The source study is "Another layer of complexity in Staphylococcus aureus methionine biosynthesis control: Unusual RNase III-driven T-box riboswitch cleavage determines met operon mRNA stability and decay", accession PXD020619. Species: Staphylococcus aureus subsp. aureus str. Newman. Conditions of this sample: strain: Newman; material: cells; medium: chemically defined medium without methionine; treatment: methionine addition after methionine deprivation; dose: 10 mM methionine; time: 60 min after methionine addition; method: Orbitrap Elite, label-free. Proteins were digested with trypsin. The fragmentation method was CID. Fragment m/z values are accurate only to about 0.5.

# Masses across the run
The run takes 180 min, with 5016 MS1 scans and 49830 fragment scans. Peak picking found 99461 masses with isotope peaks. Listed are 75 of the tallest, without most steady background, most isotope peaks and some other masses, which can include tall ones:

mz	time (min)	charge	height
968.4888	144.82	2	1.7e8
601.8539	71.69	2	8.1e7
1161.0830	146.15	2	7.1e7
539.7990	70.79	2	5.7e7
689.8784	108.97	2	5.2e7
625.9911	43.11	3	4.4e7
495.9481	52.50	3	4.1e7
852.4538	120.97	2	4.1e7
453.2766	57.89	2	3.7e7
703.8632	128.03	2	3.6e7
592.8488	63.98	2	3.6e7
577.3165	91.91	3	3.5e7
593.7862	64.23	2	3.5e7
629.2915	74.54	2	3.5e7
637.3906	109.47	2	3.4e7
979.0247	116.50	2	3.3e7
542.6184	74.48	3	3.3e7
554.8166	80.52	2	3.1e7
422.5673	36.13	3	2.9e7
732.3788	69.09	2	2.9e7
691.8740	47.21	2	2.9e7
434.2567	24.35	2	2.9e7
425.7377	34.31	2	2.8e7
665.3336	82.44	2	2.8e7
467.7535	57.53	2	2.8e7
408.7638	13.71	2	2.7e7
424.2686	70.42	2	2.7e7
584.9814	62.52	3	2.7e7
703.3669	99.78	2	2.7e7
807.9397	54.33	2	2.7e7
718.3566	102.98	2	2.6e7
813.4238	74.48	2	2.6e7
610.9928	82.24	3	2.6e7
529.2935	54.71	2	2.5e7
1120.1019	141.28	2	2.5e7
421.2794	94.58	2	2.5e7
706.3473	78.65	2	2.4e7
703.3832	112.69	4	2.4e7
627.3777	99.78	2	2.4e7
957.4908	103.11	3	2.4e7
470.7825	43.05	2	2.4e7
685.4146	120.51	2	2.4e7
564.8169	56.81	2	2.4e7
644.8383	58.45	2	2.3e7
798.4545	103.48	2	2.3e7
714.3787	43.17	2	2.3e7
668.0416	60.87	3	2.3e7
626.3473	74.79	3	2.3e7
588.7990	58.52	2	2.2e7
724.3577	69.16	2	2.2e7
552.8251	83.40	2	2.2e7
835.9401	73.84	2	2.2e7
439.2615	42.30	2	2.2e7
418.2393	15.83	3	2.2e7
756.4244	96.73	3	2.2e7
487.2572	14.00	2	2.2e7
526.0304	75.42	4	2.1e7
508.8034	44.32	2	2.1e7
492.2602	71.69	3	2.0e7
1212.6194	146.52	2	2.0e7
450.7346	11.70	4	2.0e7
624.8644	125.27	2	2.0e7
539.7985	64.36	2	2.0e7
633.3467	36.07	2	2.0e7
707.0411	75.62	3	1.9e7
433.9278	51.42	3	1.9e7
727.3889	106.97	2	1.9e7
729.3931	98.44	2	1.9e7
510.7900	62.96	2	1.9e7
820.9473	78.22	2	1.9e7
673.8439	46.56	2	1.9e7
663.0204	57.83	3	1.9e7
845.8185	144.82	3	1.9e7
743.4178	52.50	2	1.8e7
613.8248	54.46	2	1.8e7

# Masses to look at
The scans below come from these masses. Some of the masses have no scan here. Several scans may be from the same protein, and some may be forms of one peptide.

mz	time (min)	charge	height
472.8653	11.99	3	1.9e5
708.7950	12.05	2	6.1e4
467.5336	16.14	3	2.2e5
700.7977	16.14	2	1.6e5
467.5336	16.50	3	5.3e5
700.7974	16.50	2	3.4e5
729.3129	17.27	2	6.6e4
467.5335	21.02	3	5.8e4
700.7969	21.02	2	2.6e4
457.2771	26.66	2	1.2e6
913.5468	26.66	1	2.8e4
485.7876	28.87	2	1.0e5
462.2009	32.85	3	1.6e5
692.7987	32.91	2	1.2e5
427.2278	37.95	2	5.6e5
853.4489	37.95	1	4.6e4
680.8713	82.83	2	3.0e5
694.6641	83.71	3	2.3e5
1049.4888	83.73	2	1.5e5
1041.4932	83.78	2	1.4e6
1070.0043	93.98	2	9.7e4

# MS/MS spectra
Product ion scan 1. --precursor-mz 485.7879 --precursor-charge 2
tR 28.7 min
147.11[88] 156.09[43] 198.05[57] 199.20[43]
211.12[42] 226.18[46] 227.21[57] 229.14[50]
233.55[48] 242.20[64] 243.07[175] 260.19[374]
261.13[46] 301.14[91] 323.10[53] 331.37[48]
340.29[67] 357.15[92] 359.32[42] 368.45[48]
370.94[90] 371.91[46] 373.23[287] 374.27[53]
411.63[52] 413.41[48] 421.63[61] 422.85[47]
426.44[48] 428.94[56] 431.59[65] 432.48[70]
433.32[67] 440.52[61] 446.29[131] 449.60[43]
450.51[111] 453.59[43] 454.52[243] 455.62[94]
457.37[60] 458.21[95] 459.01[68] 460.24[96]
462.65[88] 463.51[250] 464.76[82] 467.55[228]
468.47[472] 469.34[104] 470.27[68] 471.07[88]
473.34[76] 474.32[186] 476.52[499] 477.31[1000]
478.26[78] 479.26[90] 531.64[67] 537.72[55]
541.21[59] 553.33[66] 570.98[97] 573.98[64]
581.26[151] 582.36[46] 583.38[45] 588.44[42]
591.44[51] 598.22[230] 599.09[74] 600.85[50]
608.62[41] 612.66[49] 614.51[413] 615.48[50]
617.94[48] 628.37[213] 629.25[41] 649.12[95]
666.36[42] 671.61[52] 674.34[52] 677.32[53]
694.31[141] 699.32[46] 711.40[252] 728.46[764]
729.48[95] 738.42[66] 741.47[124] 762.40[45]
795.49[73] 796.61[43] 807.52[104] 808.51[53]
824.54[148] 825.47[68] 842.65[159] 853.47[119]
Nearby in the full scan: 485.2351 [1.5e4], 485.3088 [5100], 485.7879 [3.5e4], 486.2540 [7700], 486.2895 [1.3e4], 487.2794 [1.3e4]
Best match: NQNIQIIK (confidence 0.65); else (+57.02)-ANNQIILK (confidence 0.20)
Matched peaks, taking the likeliest candidate: [(147.11, "y(1)"), (242.20, "y(2)-H2O"), (243.07, "b(2)"), (260.19, "y(2)"), (357.15, "b(3)"), (373.23, "y(3)"), (374.27, "y(3) isotope"), (476.52, "precursor-H2O^2+"), (581.26, "b(5)-NH3"), (582.36, "b(5)-NH3 isotope"), (598.22, "b(5)"), (599.09, "b(5) isotope"), (614.51, "y(5)"), (615.48, "y(5) isotope"), (694.31, "b(6)-NH3"), (711.40, "b(6)"), (728.46, "y(6)"), (729.48, "y(6) isotope"), (807.52, "b(7)-NH3"), (808.51, "b(7)-NH3 isotope"), (824.54, "b(7)"), (825.47, "b(7) isotope")]

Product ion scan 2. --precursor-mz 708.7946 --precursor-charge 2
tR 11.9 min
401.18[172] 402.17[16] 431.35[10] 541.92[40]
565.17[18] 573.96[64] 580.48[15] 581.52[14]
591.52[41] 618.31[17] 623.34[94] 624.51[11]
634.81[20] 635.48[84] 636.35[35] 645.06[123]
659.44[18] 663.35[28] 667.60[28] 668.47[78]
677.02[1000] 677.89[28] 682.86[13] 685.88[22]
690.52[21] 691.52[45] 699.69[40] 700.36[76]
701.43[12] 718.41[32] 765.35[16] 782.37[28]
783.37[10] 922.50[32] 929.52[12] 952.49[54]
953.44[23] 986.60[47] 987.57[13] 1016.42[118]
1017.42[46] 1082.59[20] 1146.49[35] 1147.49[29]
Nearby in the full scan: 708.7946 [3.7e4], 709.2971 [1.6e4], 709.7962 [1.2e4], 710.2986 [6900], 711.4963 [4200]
Best match: GNVC(+57.02)GM(+15.99)M(+15.99)PHPER (confidence 0.99)
Source protein: Phosphoribosylformylglycinamidine synthase subunit PurQ (purQ, P65904)
Matched peaks: [(401.18, "y(3)"), (402.17, "y(3) isotope"), (573.96, "y(9)^2+"), (623.34, "y(10)^2+"), (635.48, "y(5)"), (636.35, "y(5) isotope"), (986.60, "y(8)"), (987.57, "y(8) isotope"), (1016.42, "b(9)"), (1017.42, "b(9) isotope"), (1146.49, "y(9)"), (1147.49, "y(9) isotope")]

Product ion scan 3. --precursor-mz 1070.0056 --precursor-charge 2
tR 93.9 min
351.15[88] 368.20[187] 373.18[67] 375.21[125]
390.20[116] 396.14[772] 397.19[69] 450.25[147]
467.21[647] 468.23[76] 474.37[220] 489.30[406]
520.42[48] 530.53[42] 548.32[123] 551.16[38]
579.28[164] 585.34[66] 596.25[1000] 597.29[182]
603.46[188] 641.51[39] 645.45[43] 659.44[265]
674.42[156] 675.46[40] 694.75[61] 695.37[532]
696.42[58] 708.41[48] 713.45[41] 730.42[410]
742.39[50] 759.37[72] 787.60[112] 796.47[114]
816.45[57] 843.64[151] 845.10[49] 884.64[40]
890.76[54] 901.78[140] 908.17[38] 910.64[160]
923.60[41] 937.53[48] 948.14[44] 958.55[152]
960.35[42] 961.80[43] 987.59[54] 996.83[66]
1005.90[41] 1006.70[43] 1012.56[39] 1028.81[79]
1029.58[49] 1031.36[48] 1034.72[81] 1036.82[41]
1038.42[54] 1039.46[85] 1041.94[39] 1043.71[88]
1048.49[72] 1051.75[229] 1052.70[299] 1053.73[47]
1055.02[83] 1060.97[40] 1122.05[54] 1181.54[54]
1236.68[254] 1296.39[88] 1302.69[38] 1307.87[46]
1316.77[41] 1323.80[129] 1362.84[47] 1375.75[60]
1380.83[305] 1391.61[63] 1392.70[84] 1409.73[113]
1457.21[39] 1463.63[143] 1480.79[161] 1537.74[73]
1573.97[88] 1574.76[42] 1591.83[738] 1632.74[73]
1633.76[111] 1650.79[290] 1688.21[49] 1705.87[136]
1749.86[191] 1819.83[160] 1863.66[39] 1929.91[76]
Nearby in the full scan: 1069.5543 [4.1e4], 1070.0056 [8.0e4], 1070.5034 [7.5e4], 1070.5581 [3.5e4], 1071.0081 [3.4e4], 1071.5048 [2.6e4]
Best match: (+57.02)-YVNNPNGSYDDIAGIVNEK (confidence 0.80)
Source protein: Phosphoribosylformylglycinamidine synthase subunit PurQ (purQ, P65904), if the peptide is right
Matched peaks: [(373.18, "y(3)-NH3"), (390.20, "y(3)"), (489.30, "y(4)"), (520.42, "a(4)"), (548.32, "b(4)"), (585.34, "y(5)-NH3"), (641.51, "y(6)-H2O"), (645.45, "b(5)"), (659.44, "y(6)"), (713.45, "y(7)-NH3"), (730.42, "y(7)"), (742.39, "b(6)-NH3"), (759.37, "b(6)"), (787.60, "y(15)-H2O^2+"), (796.47, "y(15)^2+"), (816.45, "b(7)"), (843.64, "y(8)"), (910.64, "y(17)^2+"), (958.55, "y(9)"), (1048.49, "b(9)-H2O"), (1181.54, "b(10)"), (1236.68, "y(11)"), (1323.80, "y(12)"), (1362.84, "y(13)-H2O"), (1380.83, "y(13)"), (1391.61, "b(12)-H2O"), (1392.70, "b(12)-NH3"), (1409.73, "b(12)"), (1463.63, "b(13)-NH3"), (1480.79, "b(13)"), (1537.74, "b(14)"), (1591.83, "y(15)"), (1632.74, "b(15)-H2O"), (1633.76, "b(15)-NH3"), (1650.79, "b(15)"), (1705.87, "y(16)"), (1749.86, "b(16)"), (1819.83, "y(17)")]

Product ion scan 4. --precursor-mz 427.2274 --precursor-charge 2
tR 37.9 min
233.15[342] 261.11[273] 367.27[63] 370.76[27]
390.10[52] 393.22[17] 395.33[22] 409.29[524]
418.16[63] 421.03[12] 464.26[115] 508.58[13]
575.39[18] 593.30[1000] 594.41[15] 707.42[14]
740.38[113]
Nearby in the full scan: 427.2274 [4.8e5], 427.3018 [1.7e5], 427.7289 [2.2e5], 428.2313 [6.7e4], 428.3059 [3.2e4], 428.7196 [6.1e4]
Best match: LFEAM(+15.99)VK (confidence 0.99)
Source protein: Phosphoribosylformylglycinamidine synthase subunit PurQ (purQ, P65904)
Matched peaks: [(233.15, "a(2)"), (261.11, "b(2)"), (370.76, "y(6)^2+"), (390.10, "b(3)"), (393.22, "y(3)"), (418.16, "precursor-H2O^2+"), (464.26, "y(4)"), (593.30, "y(5)"), (594.41, "y(5) isotope"), (707.42, "b(6)"), (740.38, "y(6)")]

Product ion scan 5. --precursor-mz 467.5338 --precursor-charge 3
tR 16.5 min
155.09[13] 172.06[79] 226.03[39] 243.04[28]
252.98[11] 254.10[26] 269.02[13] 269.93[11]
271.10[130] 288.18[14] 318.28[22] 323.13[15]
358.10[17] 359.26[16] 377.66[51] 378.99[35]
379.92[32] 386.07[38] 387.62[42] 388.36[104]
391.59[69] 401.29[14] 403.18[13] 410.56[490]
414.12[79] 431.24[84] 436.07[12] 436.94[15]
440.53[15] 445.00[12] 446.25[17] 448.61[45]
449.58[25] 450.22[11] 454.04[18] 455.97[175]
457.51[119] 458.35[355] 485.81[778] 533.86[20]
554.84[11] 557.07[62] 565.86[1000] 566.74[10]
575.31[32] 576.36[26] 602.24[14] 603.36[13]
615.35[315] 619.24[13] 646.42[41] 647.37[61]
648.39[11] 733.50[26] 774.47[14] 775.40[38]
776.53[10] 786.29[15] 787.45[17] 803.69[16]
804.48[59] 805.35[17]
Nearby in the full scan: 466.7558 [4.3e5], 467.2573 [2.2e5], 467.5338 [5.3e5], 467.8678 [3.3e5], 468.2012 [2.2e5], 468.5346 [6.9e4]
Best match: GNVC(+57.02)GMM(+15.99)PHPER (confidence 0.98)
Source protein: Phosphoribosylformylglycinamidine synthase subunit PurQ (purQ, P65904)
Matched peaks: [(172.06, "b(2)"), (243.04, "a(3)"), (254.10, "b(3)-NH3"), (271.10, "b(3)"), (391.59, "y(6)^2+"), (410.56, "y(10)^3+"), (414.12, "b(4)-NH3"), (431.24, "b(4)"), (457.51, "y(7)^2+"), (485.81, "y(8)^2+"), (565.86, "y(9)^2+"), (615.35, "y(10)^2+")]

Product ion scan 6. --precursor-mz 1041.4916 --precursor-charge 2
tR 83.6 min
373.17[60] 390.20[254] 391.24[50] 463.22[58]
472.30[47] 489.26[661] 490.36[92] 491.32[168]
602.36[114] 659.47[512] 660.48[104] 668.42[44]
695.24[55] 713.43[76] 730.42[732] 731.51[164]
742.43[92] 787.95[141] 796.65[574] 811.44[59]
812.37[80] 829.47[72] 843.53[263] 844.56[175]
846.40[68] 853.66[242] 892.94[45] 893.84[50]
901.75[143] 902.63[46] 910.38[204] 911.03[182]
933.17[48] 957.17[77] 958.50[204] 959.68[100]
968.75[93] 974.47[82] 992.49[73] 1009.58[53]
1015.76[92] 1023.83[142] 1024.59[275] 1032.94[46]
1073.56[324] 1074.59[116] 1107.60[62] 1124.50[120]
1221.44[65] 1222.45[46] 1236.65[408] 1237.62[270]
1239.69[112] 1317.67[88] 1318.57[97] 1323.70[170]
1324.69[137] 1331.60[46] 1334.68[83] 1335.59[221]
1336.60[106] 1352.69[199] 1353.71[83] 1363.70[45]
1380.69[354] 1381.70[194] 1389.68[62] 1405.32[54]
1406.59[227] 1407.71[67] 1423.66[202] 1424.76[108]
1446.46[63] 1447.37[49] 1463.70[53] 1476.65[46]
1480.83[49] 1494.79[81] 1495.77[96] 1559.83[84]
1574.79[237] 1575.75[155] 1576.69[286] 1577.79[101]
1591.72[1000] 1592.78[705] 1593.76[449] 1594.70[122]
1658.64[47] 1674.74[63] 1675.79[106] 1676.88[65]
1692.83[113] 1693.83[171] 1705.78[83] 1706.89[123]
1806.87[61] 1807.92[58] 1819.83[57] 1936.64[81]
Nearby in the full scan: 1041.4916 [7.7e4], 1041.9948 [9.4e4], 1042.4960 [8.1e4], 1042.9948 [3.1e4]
Best match: YVNNPNGSYDDIAGIVNEK (confidence 0.99)
Source protein: Phosphoribosylformylglycinamidine synthase subunit PurQ (purQ, P65904)
Matched peaks: [(373.17, "y(3)-NH3"), (390.20, "y(3)"), (391.24, "y(3) isotope"), (463.22, "a(4)"), (472.30, "y(4)-NH3"), (489.26, "y(4)"), (490.36, "y(4) isotope"), (491.32, "b(4)"), (602.36, "y(5)"), (659.47, "y(6)"), (660.48, "y(6) isotope"), (713.43, "y(7)-NH3"), (730.42, "y(7)"), (731.51, "y(7) isotope"), (742.43, "b(7)-NH3"), (796.65, "y(15)^2+"), (829.47, "b(8)-NH3"), (843.53, "y(8)"), (844.56, "y(8) isotope"), (846.40, "b(8)"), (853.66, "y(16)^2+"), (910.38, "y(17)^2+"), (958.50, "y(9)"), (959.68, "y(9) isotope"), (992.49, "b(9)-NH3"), (1009.58, "b(9)"), (1073.56, "y(10)"), (1074.59, "y(10) isotope"), (1107.60, "b(10)-NH3"), (1124.50, "b(10)"), (1221.44, "b(11)-H2O"), (1236.65, "y(11)"), (1237.62, "y(11) isotope"), (1323.70, "y(12)"), (1324.69, "y(12) isotope"), (1334.68, "b(12)-H2O"), (1335.59, "b(12)-NH3"), (1336.60, "b(12)-NH3 isotope"), (1352.69, "b(12)"), (1353.71, "b(12) isotope"), (1363.70, "y(13)-NH3"), (1380.69, "y(13)"), (1381.70, "y(13) isotope"), (1406.59, "b(13)-NH3"), (1407.71, "b(13)-NH3 isotope"), (1423.66, "b(13)"), (1424.76, "b(13) isotope"), (1463.70, "b(14)-NH3"), (1476.65, "y(14)-H2O"), (1480.83, "b(14)"), (1494.79, "y(14)"), (1574.79, "y(15)-NH3"), (1576.69, "b(15)-NH3"), (1577.79, "b(15)-NH3 isotope"), (1591.72, "y(15)"), (1592.78, "y(15) isotope"), (1674.74, "b(16)-H2O"), (1675.79, "b(16)-NH3"), (1676.88, "b(16)-NH3 isotope"), (1692.83, "b(16)"), (1705.78, "y(16)"), (1806.87, "b(17)"), (1807.92, "b(17) isotope"), (1819.83, "y(17)")]

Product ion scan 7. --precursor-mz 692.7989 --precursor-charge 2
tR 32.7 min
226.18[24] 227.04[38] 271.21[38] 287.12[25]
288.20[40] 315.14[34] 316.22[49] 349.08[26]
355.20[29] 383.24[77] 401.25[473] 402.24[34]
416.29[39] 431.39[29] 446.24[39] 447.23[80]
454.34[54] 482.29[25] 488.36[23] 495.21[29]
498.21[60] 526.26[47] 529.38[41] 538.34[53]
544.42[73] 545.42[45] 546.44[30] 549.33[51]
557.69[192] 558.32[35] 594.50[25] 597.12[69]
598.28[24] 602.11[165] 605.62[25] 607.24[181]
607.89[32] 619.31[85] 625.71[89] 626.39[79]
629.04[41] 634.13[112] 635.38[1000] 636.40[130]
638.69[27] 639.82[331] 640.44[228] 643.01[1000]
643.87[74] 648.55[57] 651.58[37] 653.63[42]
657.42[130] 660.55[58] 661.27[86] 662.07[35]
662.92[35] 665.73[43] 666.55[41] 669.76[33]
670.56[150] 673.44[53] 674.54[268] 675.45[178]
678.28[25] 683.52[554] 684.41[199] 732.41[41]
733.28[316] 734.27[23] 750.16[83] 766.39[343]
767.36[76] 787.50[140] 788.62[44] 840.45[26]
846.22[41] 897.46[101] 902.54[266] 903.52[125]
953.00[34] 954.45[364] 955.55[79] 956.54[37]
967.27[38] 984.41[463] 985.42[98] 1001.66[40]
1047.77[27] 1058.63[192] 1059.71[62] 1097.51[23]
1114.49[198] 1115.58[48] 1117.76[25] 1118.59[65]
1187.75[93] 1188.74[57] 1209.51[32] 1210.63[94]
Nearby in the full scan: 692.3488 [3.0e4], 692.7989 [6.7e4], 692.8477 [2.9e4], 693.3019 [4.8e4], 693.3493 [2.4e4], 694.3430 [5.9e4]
Against scan 5, this peptide measures about 16.00 Da lighter. Shared peaks include that scan's b(3). Moved by the same mass, divided by the ion's charge: that scan's y(9)^2+ to 557.69, y(10)^2+ to 607.24.
Best match: GNVC(+57.02)GMMPHPER (confidence 0.99)
Source protein: Phosphoribosylformylglycinamidine synthase subunit PurQ (purQ, P65904)
Matched peaks: [(271.21, "b(3)"), (287.12, "y(2)-NH3"), (383.24, "y(3)-H2O"), (401.25, "y(3)"), (402.24, "y(3) isotope"), (538.34, "y(4)"), (557.69, "y(9)^2+"), (607.24, "y(10)^2+"), (619.31, "b(6)"), (635.38, "y(5)"), (636.40, "y(5) isotope"), (683.52, "precursor-H2O^2+"), (733.28, "b(7)-NH3"), (734.27, "b(7)-NH3 isotope"), (750.16, "b(7)"), (766.39, "y(6)"), (767.36, "y(6) isotope"), (897.46, "y(7)"), (954.45, "y(8)"), (955.55, "y(8) isotope"), (984.41, "b(9)"), (985.42, "b(9) isotope"), (1097.51, "y(9)-NH3"), (1114.49, "y(9)"), (1115.58, "y(9) isotope"), (1210.63, "b(11)")]

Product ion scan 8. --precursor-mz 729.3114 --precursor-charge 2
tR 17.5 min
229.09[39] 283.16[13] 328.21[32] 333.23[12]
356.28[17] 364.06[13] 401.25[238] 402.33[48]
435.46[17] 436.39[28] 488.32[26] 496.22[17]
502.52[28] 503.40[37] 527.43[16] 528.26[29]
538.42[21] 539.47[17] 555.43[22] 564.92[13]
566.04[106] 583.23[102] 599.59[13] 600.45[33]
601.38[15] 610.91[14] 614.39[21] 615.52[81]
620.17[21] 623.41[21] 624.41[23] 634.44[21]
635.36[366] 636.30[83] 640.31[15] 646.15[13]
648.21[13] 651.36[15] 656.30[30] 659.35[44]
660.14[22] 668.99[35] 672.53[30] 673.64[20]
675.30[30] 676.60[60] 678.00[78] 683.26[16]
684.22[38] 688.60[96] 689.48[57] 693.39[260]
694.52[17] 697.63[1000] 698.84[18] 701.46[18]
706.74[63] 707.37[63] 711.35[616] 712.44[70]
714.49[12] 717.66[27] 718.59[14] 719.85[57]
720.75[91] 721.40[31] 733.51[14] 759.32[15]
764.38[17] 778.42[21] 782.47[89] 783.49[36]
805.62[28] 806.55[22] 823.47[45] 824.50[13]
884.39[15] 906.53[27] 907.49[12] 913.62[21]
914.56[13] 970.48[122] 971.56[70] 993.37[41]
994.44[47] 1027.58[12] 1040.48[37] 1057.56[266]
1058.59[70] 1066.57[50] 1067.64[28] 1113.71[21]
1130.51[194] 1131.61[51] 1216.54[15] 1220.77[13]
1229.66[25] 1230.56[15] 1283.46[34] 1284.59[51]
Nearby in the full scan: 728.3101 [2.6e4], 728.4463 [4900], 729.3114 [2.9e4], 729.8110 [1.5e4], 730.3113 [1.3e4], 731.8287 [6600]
Compared with scan 2, this peptide measures about 41.03 Da heavier. Recurring here: that scan's y(3) and y(5). Moved by the same mass: scan 2's b(9) to 1057.56.
Best match: (+57.02)-GNVC(+57.02)GMM(+15.99)PHPER (confidence 0.80)
Source protein: Phosphoribosylformylglycinamidine synthase subunit PurQ (purQ, P65904), if the peptide is right
Matched peaks: [(229.09, "b(2)"), (328.21, "b(3)"), (401.25, "y(3)"), (402.33, "y(3) isotope"), (488.32, "b(4)"), (528.26, "b(5)-NH3"), (538.42, "y(4)"), (566.04, "y(9)^2+"), (615.52, "y(10)^2+"), (635.36, "y(5)"), (636.30, "y(5) isotope"), (659.35, "b(6)-NH3"), (782.47, "y(6)"), (783.49, "y(6) isotope"), (823.47, "b(7)"), (824.50, "b(7) isotope"), (970.48, "y(8)"), (971.56, "y(8) isotope"), (1040.48, "b(9)-NH3"), (1057.56, "b(9)"), (1058.59, "b(9) isotope"), (1130.51, "y(9)"), (1131.61, "y(9) isotope"), (1229.66, "y(10)"), (1230.56, "y(10) isotope"), (1283.46, "b(11)")]

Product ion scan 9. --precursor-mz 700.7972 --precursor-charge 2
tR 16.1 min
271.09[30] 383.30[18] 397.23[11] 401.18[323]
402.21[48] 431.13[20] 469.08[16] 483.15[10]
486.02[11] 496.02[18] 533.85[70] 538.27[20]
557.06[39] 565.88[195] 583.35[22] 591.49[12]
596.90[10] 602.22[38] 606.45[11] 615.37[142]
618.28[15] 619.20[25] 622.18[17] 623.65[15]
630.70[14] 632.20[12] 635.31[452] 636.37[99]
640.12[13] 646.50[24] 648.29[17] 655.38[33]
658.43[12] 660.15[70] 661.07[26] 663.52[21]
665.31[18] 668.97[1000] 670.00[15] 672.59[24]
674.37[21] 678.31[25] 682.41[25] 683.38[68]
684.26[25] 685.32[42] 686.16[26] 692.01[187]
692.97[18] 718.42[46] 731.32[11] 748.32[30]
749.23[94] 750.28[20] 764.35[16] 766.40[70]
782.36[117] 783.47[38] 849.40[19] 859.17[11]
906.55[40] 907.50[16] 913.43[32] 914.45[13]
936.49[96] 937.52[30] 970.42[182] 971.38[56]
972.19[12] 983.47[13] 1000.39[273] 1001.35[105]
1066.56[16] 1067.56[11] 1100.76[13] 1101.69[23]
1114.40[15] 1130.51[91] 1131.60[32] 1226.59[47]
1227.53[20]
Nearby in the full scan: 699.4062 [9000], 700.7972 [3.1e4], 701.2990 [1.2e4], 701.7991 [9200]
Same neutral mass as scan 5, in a different charge state and at about the same time. Recurring here: that scan's b(3), b(4), y(9)^2+ and y(10)^2+.
Best match: GNVC(+57.02)GMM(+15.99)PHPER (confidence 0.99)
Source protein: Phosphoribosylformylglycinamidine synthase subunit PurQ (purQ, P65904)
Matched peaks: [(271.09, "b(3)"), (401.18, "y(3)"), (402.21, "y(3) isotope"), (431.13, "b(4)"), (538.27, "y(4)"), (565.88, "y(9)^2+"), (602.22, "b(6)-NH3"), (615.37, "y(10)^2+"), (619.20, "b(6)"), (635.31, "y(5)"), (636.37, "y(5) isotope"), (692.01, "precursor-H2O^2+"), (748.32, "b(7)-H2O"), (749.23, "b(7)-NH3"), (750.28, "b(7)-NH3 isotope"), (766.40, "b(7)"), (782.36, "y(6)"), (783.47, "y(6) isotope"), (913.43, "y(7)"), (914.45, "y(7) isotope"), (970.42, "y(8)"), (971.38, "y(8) isotope"), (1000.39, "b(9)"), (1001.35, "b(9) isotope"), (1130.51, "y(9)"), (1131.60, "y(9) isotope"), (1226.59, "b(11)"), (1227.53, "b(11) isotope")]

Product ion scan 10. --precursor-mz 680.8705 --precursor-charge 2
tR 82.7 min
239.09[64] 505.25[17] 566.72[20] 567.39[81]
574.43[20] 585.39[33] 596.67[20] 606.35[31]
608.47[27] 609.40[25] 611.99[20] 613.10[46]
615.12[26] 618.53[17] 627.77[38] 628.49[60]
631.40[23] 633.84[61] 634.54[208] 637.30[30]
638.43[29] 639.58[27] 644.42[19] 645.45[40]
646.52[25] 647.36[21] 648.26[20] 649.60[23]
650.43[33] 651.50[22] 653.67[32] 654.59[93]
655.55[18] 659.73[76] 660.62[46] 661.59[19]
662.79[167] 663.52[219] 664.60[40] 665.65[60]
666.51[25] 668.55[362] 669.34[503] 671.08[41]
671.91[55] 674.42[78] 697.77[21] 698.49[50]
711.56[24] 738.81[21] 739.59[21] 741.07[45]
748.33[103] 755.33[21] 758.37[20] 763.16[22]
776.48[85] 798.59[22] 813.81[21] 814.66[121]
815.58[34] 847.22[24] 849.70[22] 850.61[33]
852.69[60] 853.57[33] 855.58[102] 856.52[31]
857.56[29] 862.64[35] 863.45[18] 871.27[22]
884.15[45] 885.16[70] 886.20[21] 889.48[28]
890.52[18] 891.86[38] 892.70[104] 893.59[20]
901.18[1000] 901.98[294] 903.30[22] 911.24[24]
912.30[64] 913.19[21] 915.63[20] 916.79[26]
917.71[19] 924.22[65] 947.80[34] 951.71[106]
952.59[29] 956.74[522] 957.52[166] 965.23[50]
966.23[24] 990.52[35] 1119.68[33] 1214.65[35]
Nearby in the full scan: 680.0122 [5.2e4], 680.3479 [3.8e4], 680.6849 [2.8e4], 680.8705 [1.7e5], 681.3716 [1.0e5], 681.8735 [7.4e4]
Best match: (+57.02)-ALETLLGTDSGVK (confidence 0.40)
Source protein: Phosphoribosylformylglycinamidine synthase subunit PurQ (purQ, P65904), if the peptide is right
Matched peaks: [(505.25, "y(5)"), (567.39, "b(5)-H2O"), (585.39, "b(5)"), (606.35, "y(6)"), (663.52, "y(7)"), (664.60, "y(7) isotope"), (698.49, "b(6)"), (755.33, "b(7)"), (758.37, "y(8)-H2O"), (776.48, "y(8)"), (889.48, "y(9)"), (890.52, "y(9) isotope"), (990.52, "y(10)"), (1119.68, "y(11)")]

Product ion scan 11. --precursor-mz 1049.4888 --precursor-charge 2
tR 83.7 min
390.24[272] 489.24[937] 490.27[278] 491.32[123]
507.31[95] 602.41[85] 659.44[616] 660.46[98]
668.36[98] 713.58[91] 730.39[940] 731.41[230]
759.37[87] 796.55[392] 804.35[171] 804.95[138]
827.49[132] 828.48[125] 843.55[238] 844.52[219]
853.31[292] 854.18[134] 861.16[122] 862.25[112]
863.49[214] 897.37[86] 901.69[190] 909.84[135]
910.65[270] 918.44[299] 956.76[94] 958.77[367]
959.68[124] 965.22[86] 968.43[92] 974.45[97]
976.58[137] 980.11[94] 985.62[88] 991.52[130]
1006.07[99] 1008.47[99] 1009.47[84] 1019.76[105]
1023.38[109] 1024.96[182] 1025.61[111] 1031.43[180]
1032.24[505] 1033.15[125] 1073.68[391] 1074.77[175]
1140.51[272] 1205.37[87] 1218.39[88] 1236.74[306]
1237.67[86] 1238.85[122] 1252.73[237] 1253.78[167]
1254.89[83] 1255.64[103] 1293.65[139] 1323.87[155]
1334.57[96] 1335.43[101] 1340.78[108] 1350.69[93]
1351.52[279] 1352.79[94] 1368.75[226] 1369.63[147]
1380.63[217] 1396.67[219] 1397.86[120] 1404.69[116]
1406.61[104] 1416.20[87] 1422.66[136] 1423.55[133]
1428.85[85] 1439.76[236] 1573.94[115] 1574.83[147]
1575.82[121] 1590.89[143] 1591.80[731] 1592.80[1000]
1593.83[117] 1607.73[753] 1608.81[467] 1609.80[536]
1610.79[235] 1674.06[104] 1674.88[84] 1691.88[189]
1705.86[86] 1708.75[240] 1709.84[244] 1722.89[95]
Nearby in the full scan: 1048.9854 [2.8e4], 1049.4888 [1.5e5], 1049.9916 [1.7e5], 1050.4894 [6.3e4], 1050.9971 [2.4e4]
Best match: YVNNP(+15.99)NGSYDDIAGIVNEK (confidence 0.40)
Source protein: Phosphoribosylformylglycinamidine synthase subunit PurQ (purQ, P65904), if the peptide is right
Matched peaks: [(390.24, "y(3)"), (489.24, "y(4)"), (490.27, "y(4) isotope"), (602.41, "y(5)"), (659.44, "y(6)"), (660.46, "y(6) isotope"), (730.39, "y(7)"), (731.41, "y(7) isotope"), (843.55, "y(8)"), (918.44, "y(17)^2+"), (958.77, "y(9)"), (959.68, "y(9) isotope"), (1008.47, "b(9)-NH3"), (1025.61, "b(9)"), (1073.68, "y(10)"), (1074.77, "y(10) isotope"), (1140.51, "b(10)"), (1236.74, "y(11)"), (1237.67, "y(11) isotope"), (1255.64, "b(11)"), (1323.87, "y(12)"), (1350.69, "b(12)-H2O"), (1351.52, "b(12)-NH3"), (1368.75, "b(12)"), (1369.63, "b(12) isotope"), (1380.63, "y(13)"), (1422.66, "b(13)-NH3"), (1423.55, "b(13)-NH3 isotope"), (1439.76, "b(13)"), (1591.80, "b(15)-H2O"), (1592.80, "b(15)-NH3"), (1593.83, "b(15)-NH3 isotope"), (1607.73, "y(15)"), (1608.81, "y(15) isotope"), (1609.80, "b(15)"), (1610.79, "b(15) isotope"), (1691.88, "b(16)-NH3"), (1708.75, "b(16)"), (1709.84, "b(16) isotope")]

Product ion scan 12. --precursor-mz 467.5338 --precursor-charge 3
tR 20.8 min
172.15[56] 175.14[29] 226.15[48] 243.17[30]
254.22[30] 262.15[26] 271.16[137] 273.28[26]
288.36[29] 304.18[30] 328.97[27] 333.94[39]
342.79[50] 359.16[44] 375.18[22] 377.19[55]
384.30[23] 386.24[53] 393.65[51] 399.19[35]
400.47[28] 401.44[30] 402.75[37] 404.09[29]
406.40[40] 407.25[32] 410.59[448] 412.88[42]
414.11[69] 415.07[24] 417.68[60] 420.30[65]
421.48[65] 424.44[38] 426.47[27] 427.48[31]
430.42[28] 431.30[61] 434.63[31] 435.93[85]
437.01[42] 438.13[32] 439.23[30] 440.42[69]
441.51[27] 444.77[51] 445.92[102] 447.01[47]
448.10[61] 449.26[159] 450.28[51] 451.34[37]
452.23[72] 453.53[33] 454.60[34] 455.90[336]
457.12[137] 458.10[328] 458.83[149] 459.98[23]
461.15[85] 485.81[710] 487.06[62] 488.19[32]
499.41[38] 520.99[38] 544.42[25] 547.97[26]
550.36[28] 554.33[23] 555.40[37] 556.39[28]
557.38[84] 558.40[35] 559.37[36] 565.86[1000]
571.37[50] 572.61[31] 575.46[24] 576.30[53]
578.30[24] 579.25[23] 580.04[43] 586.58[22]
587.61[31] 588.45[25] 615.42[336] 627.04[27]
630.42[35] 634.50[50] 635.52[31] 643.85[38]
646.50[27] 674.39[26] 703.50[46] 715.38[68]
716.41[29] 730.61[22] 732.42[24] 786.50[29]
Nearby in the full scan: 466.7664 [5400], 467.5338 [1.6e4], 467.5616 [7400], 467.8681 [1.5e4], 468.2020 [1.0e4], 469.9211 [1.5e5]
Same precursor as scan 5, but 4 min later. The peaks in common include that scan's b(2), b(3), b(4), y(8)^2+, y(9)^2+, y(10)^2+ and y(10)^3+.
Best match: GNVC(+57.02)GMM(+15.99)PHPER (confidence 0.60); else GNVC(+57.02)GM(+15.99)MPHPER (confidence 0.40)
Source protein: Phosphoribosylformylglycinamidine synthase subunit PurQ (purQ, P65904)
Matched peaks, taking the likeliest candidate: [(172.15, "b(2)"), (175.14, "y(1)"), (271.16, "b(3)"), (304.18, "y(2)"), (410.59, "y(10)^3+"), (431.30, "b(4)"), (485.81, "y(8)^2+"), (565.86, "y(9)^2+"), (615.42, "y(10)^2+")]

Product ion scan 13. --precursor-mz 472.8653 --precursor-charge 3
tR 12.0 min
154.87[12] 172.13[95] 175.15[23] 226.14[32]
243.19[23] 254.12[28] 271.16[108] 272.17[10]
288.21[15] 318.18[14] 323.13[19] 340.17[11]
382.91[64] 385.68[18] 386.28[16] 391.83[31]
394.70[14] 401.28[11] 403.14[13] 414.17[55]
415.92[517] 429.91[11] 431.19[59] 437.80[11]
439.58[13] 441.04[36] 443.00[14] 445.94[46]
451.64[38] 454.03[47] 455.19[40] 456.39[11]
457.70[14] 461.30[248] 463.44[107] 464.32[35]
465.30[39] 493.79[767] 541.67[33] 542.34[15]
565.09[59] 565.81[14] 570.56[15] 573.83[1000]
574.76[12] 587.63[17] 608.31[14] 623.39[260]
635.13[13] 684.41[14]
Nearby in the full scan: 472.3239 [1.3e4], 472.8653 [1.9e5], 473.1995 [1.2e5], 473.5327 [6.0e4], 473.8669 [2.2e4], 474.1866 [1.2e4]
Against scan 9, the neutral mass is about 15.99 Da heavier. Shared peaks include scan 9's b(3) and b(4). Moved by the same mass, divided by the ion's charge: scan 9's y(9)^2+ to 573.83, y(10)^2+ to 623.39.
Best match: GNVC(+57.02)GM(+15.99)M(+15.99)PHPER (confidence 0.99)
Source protein: Phosphoribosylformylglycinamidine synthase subunit PurQ (purQ, P65904)
Matched peaks: [(172.13, "b(2)"), (175.15, "y(1)"), (243.19, "a(3)"), (254.12, "b(3)-NH3"), (271.16, "b(3)"), (414.17, "b(4)-NH3"), (415.92, "y(10)^3+"), (431.19, "b(4)"), (454.03, "y(11)^3+"), (465.30, "y(7)^2+"), (493.79, "y(8)^2+"), (573.83, "y(9)^2+"), (623.39, "y(10)^2+")]

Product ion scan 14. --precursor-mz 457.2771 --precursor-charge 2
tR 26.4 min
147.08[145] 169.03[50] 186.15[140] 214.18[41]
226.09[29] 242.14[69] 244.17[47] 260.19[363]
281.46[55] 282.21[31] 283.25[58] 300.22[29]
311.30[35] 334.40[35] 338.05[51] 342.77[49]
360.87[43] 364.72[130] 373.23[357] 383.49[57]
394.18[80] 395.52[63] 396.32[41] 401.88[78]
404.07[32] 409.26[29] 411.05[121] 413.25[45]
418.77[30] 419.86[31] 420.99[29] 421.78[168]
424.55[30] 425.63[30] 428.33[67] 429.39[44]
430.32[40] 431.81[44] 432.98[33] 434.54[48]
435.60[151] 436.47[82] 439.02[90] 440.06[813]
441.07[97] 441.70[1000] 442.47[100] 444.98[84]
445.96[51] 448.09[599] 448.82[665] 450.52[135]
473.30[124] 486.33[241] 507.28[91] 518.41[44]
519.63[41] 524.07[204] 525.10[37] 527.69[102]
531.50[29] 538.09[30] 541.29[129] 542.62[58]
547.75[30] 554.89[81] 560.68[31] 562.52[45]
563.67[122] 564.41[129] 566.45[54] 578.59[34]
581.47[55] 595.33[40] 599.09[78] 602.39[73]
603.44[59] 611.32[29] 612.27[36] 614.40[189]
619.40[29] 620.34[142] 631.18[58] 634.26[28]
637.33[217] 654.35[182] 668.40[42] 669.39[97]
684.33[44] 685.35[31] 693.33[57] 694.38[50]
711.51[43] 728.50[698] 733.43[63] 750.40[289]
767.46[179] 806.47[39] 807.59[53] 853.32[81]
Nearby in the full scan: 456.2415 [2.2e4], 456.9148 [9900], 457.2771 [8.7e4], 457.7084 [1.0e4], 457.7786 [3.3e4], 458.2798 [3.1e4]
Best match: ANNQIILK (confidence 0.99)
Source protein: Phosphoribosylformylglycinamidine synthase subunit PurQ (purQ, P65904)
Matched peaks: [(147.08, "y(1)"), (169.03, "b(2)-NH3"), (186.15, "b(2)"), (242.14, "y(2)-H2O"), (260.19, "y(2)"), (300.22, "b(3)"), (364.72, "y(6)^2+"), (373.23, "y(3)"), (421.78, "y(7)^2+"), (448.09, "precursor-H2O^2+"), (486.33, "y(4)"), (541.29, "b(5)"), (614.40, "y(5)"), (637.33, "b(6)-NH3"), (654.35, "b(6)"), (728.50, "y(6)"), (750.40, "b(7)-NH3"), (767.46, "b(7)")]

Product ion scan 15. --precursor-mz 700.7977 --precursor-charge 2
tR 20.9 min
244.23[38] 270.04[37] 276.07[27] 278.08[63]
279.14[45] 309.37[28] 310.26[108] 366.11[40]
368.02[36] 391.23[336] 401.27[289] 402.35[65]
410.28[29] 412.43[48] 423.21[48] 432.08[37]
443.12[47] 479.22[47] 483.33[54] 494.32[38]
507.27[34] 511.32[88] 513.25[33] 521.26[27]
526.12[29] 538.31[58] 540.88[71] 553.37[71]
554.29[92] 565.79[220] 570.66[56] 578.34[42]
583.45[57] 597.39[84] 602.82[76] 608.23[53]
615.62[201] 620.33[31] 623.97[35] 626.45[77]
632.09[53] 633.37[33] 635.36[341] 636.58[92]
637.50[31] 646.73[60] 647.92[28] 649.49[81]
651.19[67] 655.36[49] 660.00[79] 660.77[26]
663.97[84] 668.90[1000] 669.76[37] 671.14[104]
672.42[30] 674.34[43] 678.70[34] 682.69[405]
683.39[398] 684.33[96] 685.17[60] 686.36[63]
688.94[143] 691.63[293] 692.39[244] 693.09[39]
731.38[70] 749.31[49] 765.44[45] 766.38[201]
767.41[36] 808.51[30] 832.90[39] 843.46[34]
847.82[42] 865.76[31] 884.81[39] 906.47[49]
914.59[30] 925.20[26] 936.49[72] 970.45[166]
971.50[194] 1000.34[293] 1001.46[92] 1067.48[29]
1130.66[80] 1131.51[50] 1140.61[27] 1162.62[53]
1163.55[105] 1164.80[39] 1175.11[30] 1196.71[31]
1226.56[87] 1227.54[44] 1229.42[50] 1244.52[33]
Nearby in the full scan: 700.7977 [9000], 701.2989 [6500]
The same precursor as scan 9, but 5 min later. The peaks in common include scan 9's b(9), b(11), y(3), y(4), y(5), y(8), y(9)^2+ and y(10)^2+.
Best match: GNVC(+57.02)GMM(+15.99)PHPER (confidence 0.55); else GNVC(+57.02)GM(+15.99)MPHPER (confidence 0.45)
Source protein: Phosphoribosylformylglycinamidine synthase subunit PurQ (purQ, P65904)
Matched peaks, taking the likeliest candidate: [(401.27, "y(3)"), (402.35, "y(3) isotope"), (521.26, "y(4)-NH3"), (538.31, "y(4)"), (565.79, "y(9)^2+"), (615.62, "y(10)^2+"), (635.36, "y(5)"), (691.63, "precursor-H2O^2+"), (749.31, "b(7)-NH3"), (766.38, "b(7)"), (767.41, "b(7) isotope"), (970.45, "y(8)"), (1000.34, "b(9)"), (1001.46, "b(9) isotope"), (1226.56, "b(11)"), (1227.54, "b(11) isotope")]

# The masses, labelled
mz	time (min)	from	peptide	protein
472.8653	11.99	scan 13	GNVC(+57.02)GM(+15.99)M(+15.99)PHPER	purQ
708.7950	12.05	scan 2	GNVC(+57.02)GM(+15.99)M(+15.99)PHPER	purQ
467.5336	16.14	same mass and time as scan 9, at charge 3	GNVC(+57.02)GMM(+15.99)PHPER	purQ
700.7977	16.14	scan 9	GNVC(+57.02)GMM(+15.99)PHPER	purQ
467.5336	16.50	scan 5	GNVC(+57.02)GMM(+15.99)PHPER	purQ
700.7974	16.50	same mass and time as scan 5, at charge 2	GNVC(+57.02)GMM(+15.99)PHPER	purQ
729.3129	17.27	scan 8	(+57.02)-GNVC(+57.02)GMM(+15.99)PHPER (uncertain)	purQ, if the peptide is right
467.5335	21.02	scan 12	GNVC(+57.02)GMM(+15.99)PHPER (site uncertain)	purQ
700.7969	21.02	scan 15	GNVC(+57.02)GMM(+15.99)PHPER (site uncertain)	purQ
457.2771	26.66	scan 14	ANNQIILK	purQ
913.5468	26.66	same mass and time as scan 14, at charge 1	ANNQIILK	purQ
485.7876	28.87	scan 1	NQNIQIIK (uncertain)	-
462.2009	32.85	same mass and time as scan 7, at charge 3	GNVC(+57.02)GMMPHPER	purQ
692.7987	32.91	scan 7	GNVC(+57.02)GMMPHPER	purQ
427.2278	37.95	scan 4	LFEAM(+15.99)VK	purQ
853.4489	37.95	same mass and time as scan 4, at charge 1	LFEAM(+15.99)VK	purQ
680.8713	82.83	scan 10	(+57.02)-ALETLLGTDSGVK (only a guess)	purQ, if the peptide is right
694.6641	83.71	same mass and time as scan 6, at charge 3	YVNNPNGSYDDIAGIVNEK	purQ
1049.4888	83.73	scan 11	YVNNP(+15.99)NGSYDDIAGIVNEK (only a guess)	purQ, if the peptide is right
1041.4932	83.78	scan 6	YVNNPNGSYDDIAGIVNEK	purQ
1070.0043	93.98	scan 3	(+57.02)-YVNNPNGSYDDIAGIVNEK (uncertain)	purQ, if the peptide is right

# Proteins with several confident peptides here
- Scans 2, 4, 5, 6, 7, 9, 12, 13, 14 and 15: 4 peptides of Phosphoribosylformylglycinamidine synthase subunit PurQ (purQ, P65904). These scans cover residues 158-196 and 210-216 of its 223 residues. Scans 3, 8, 10 and 11 may belong here too.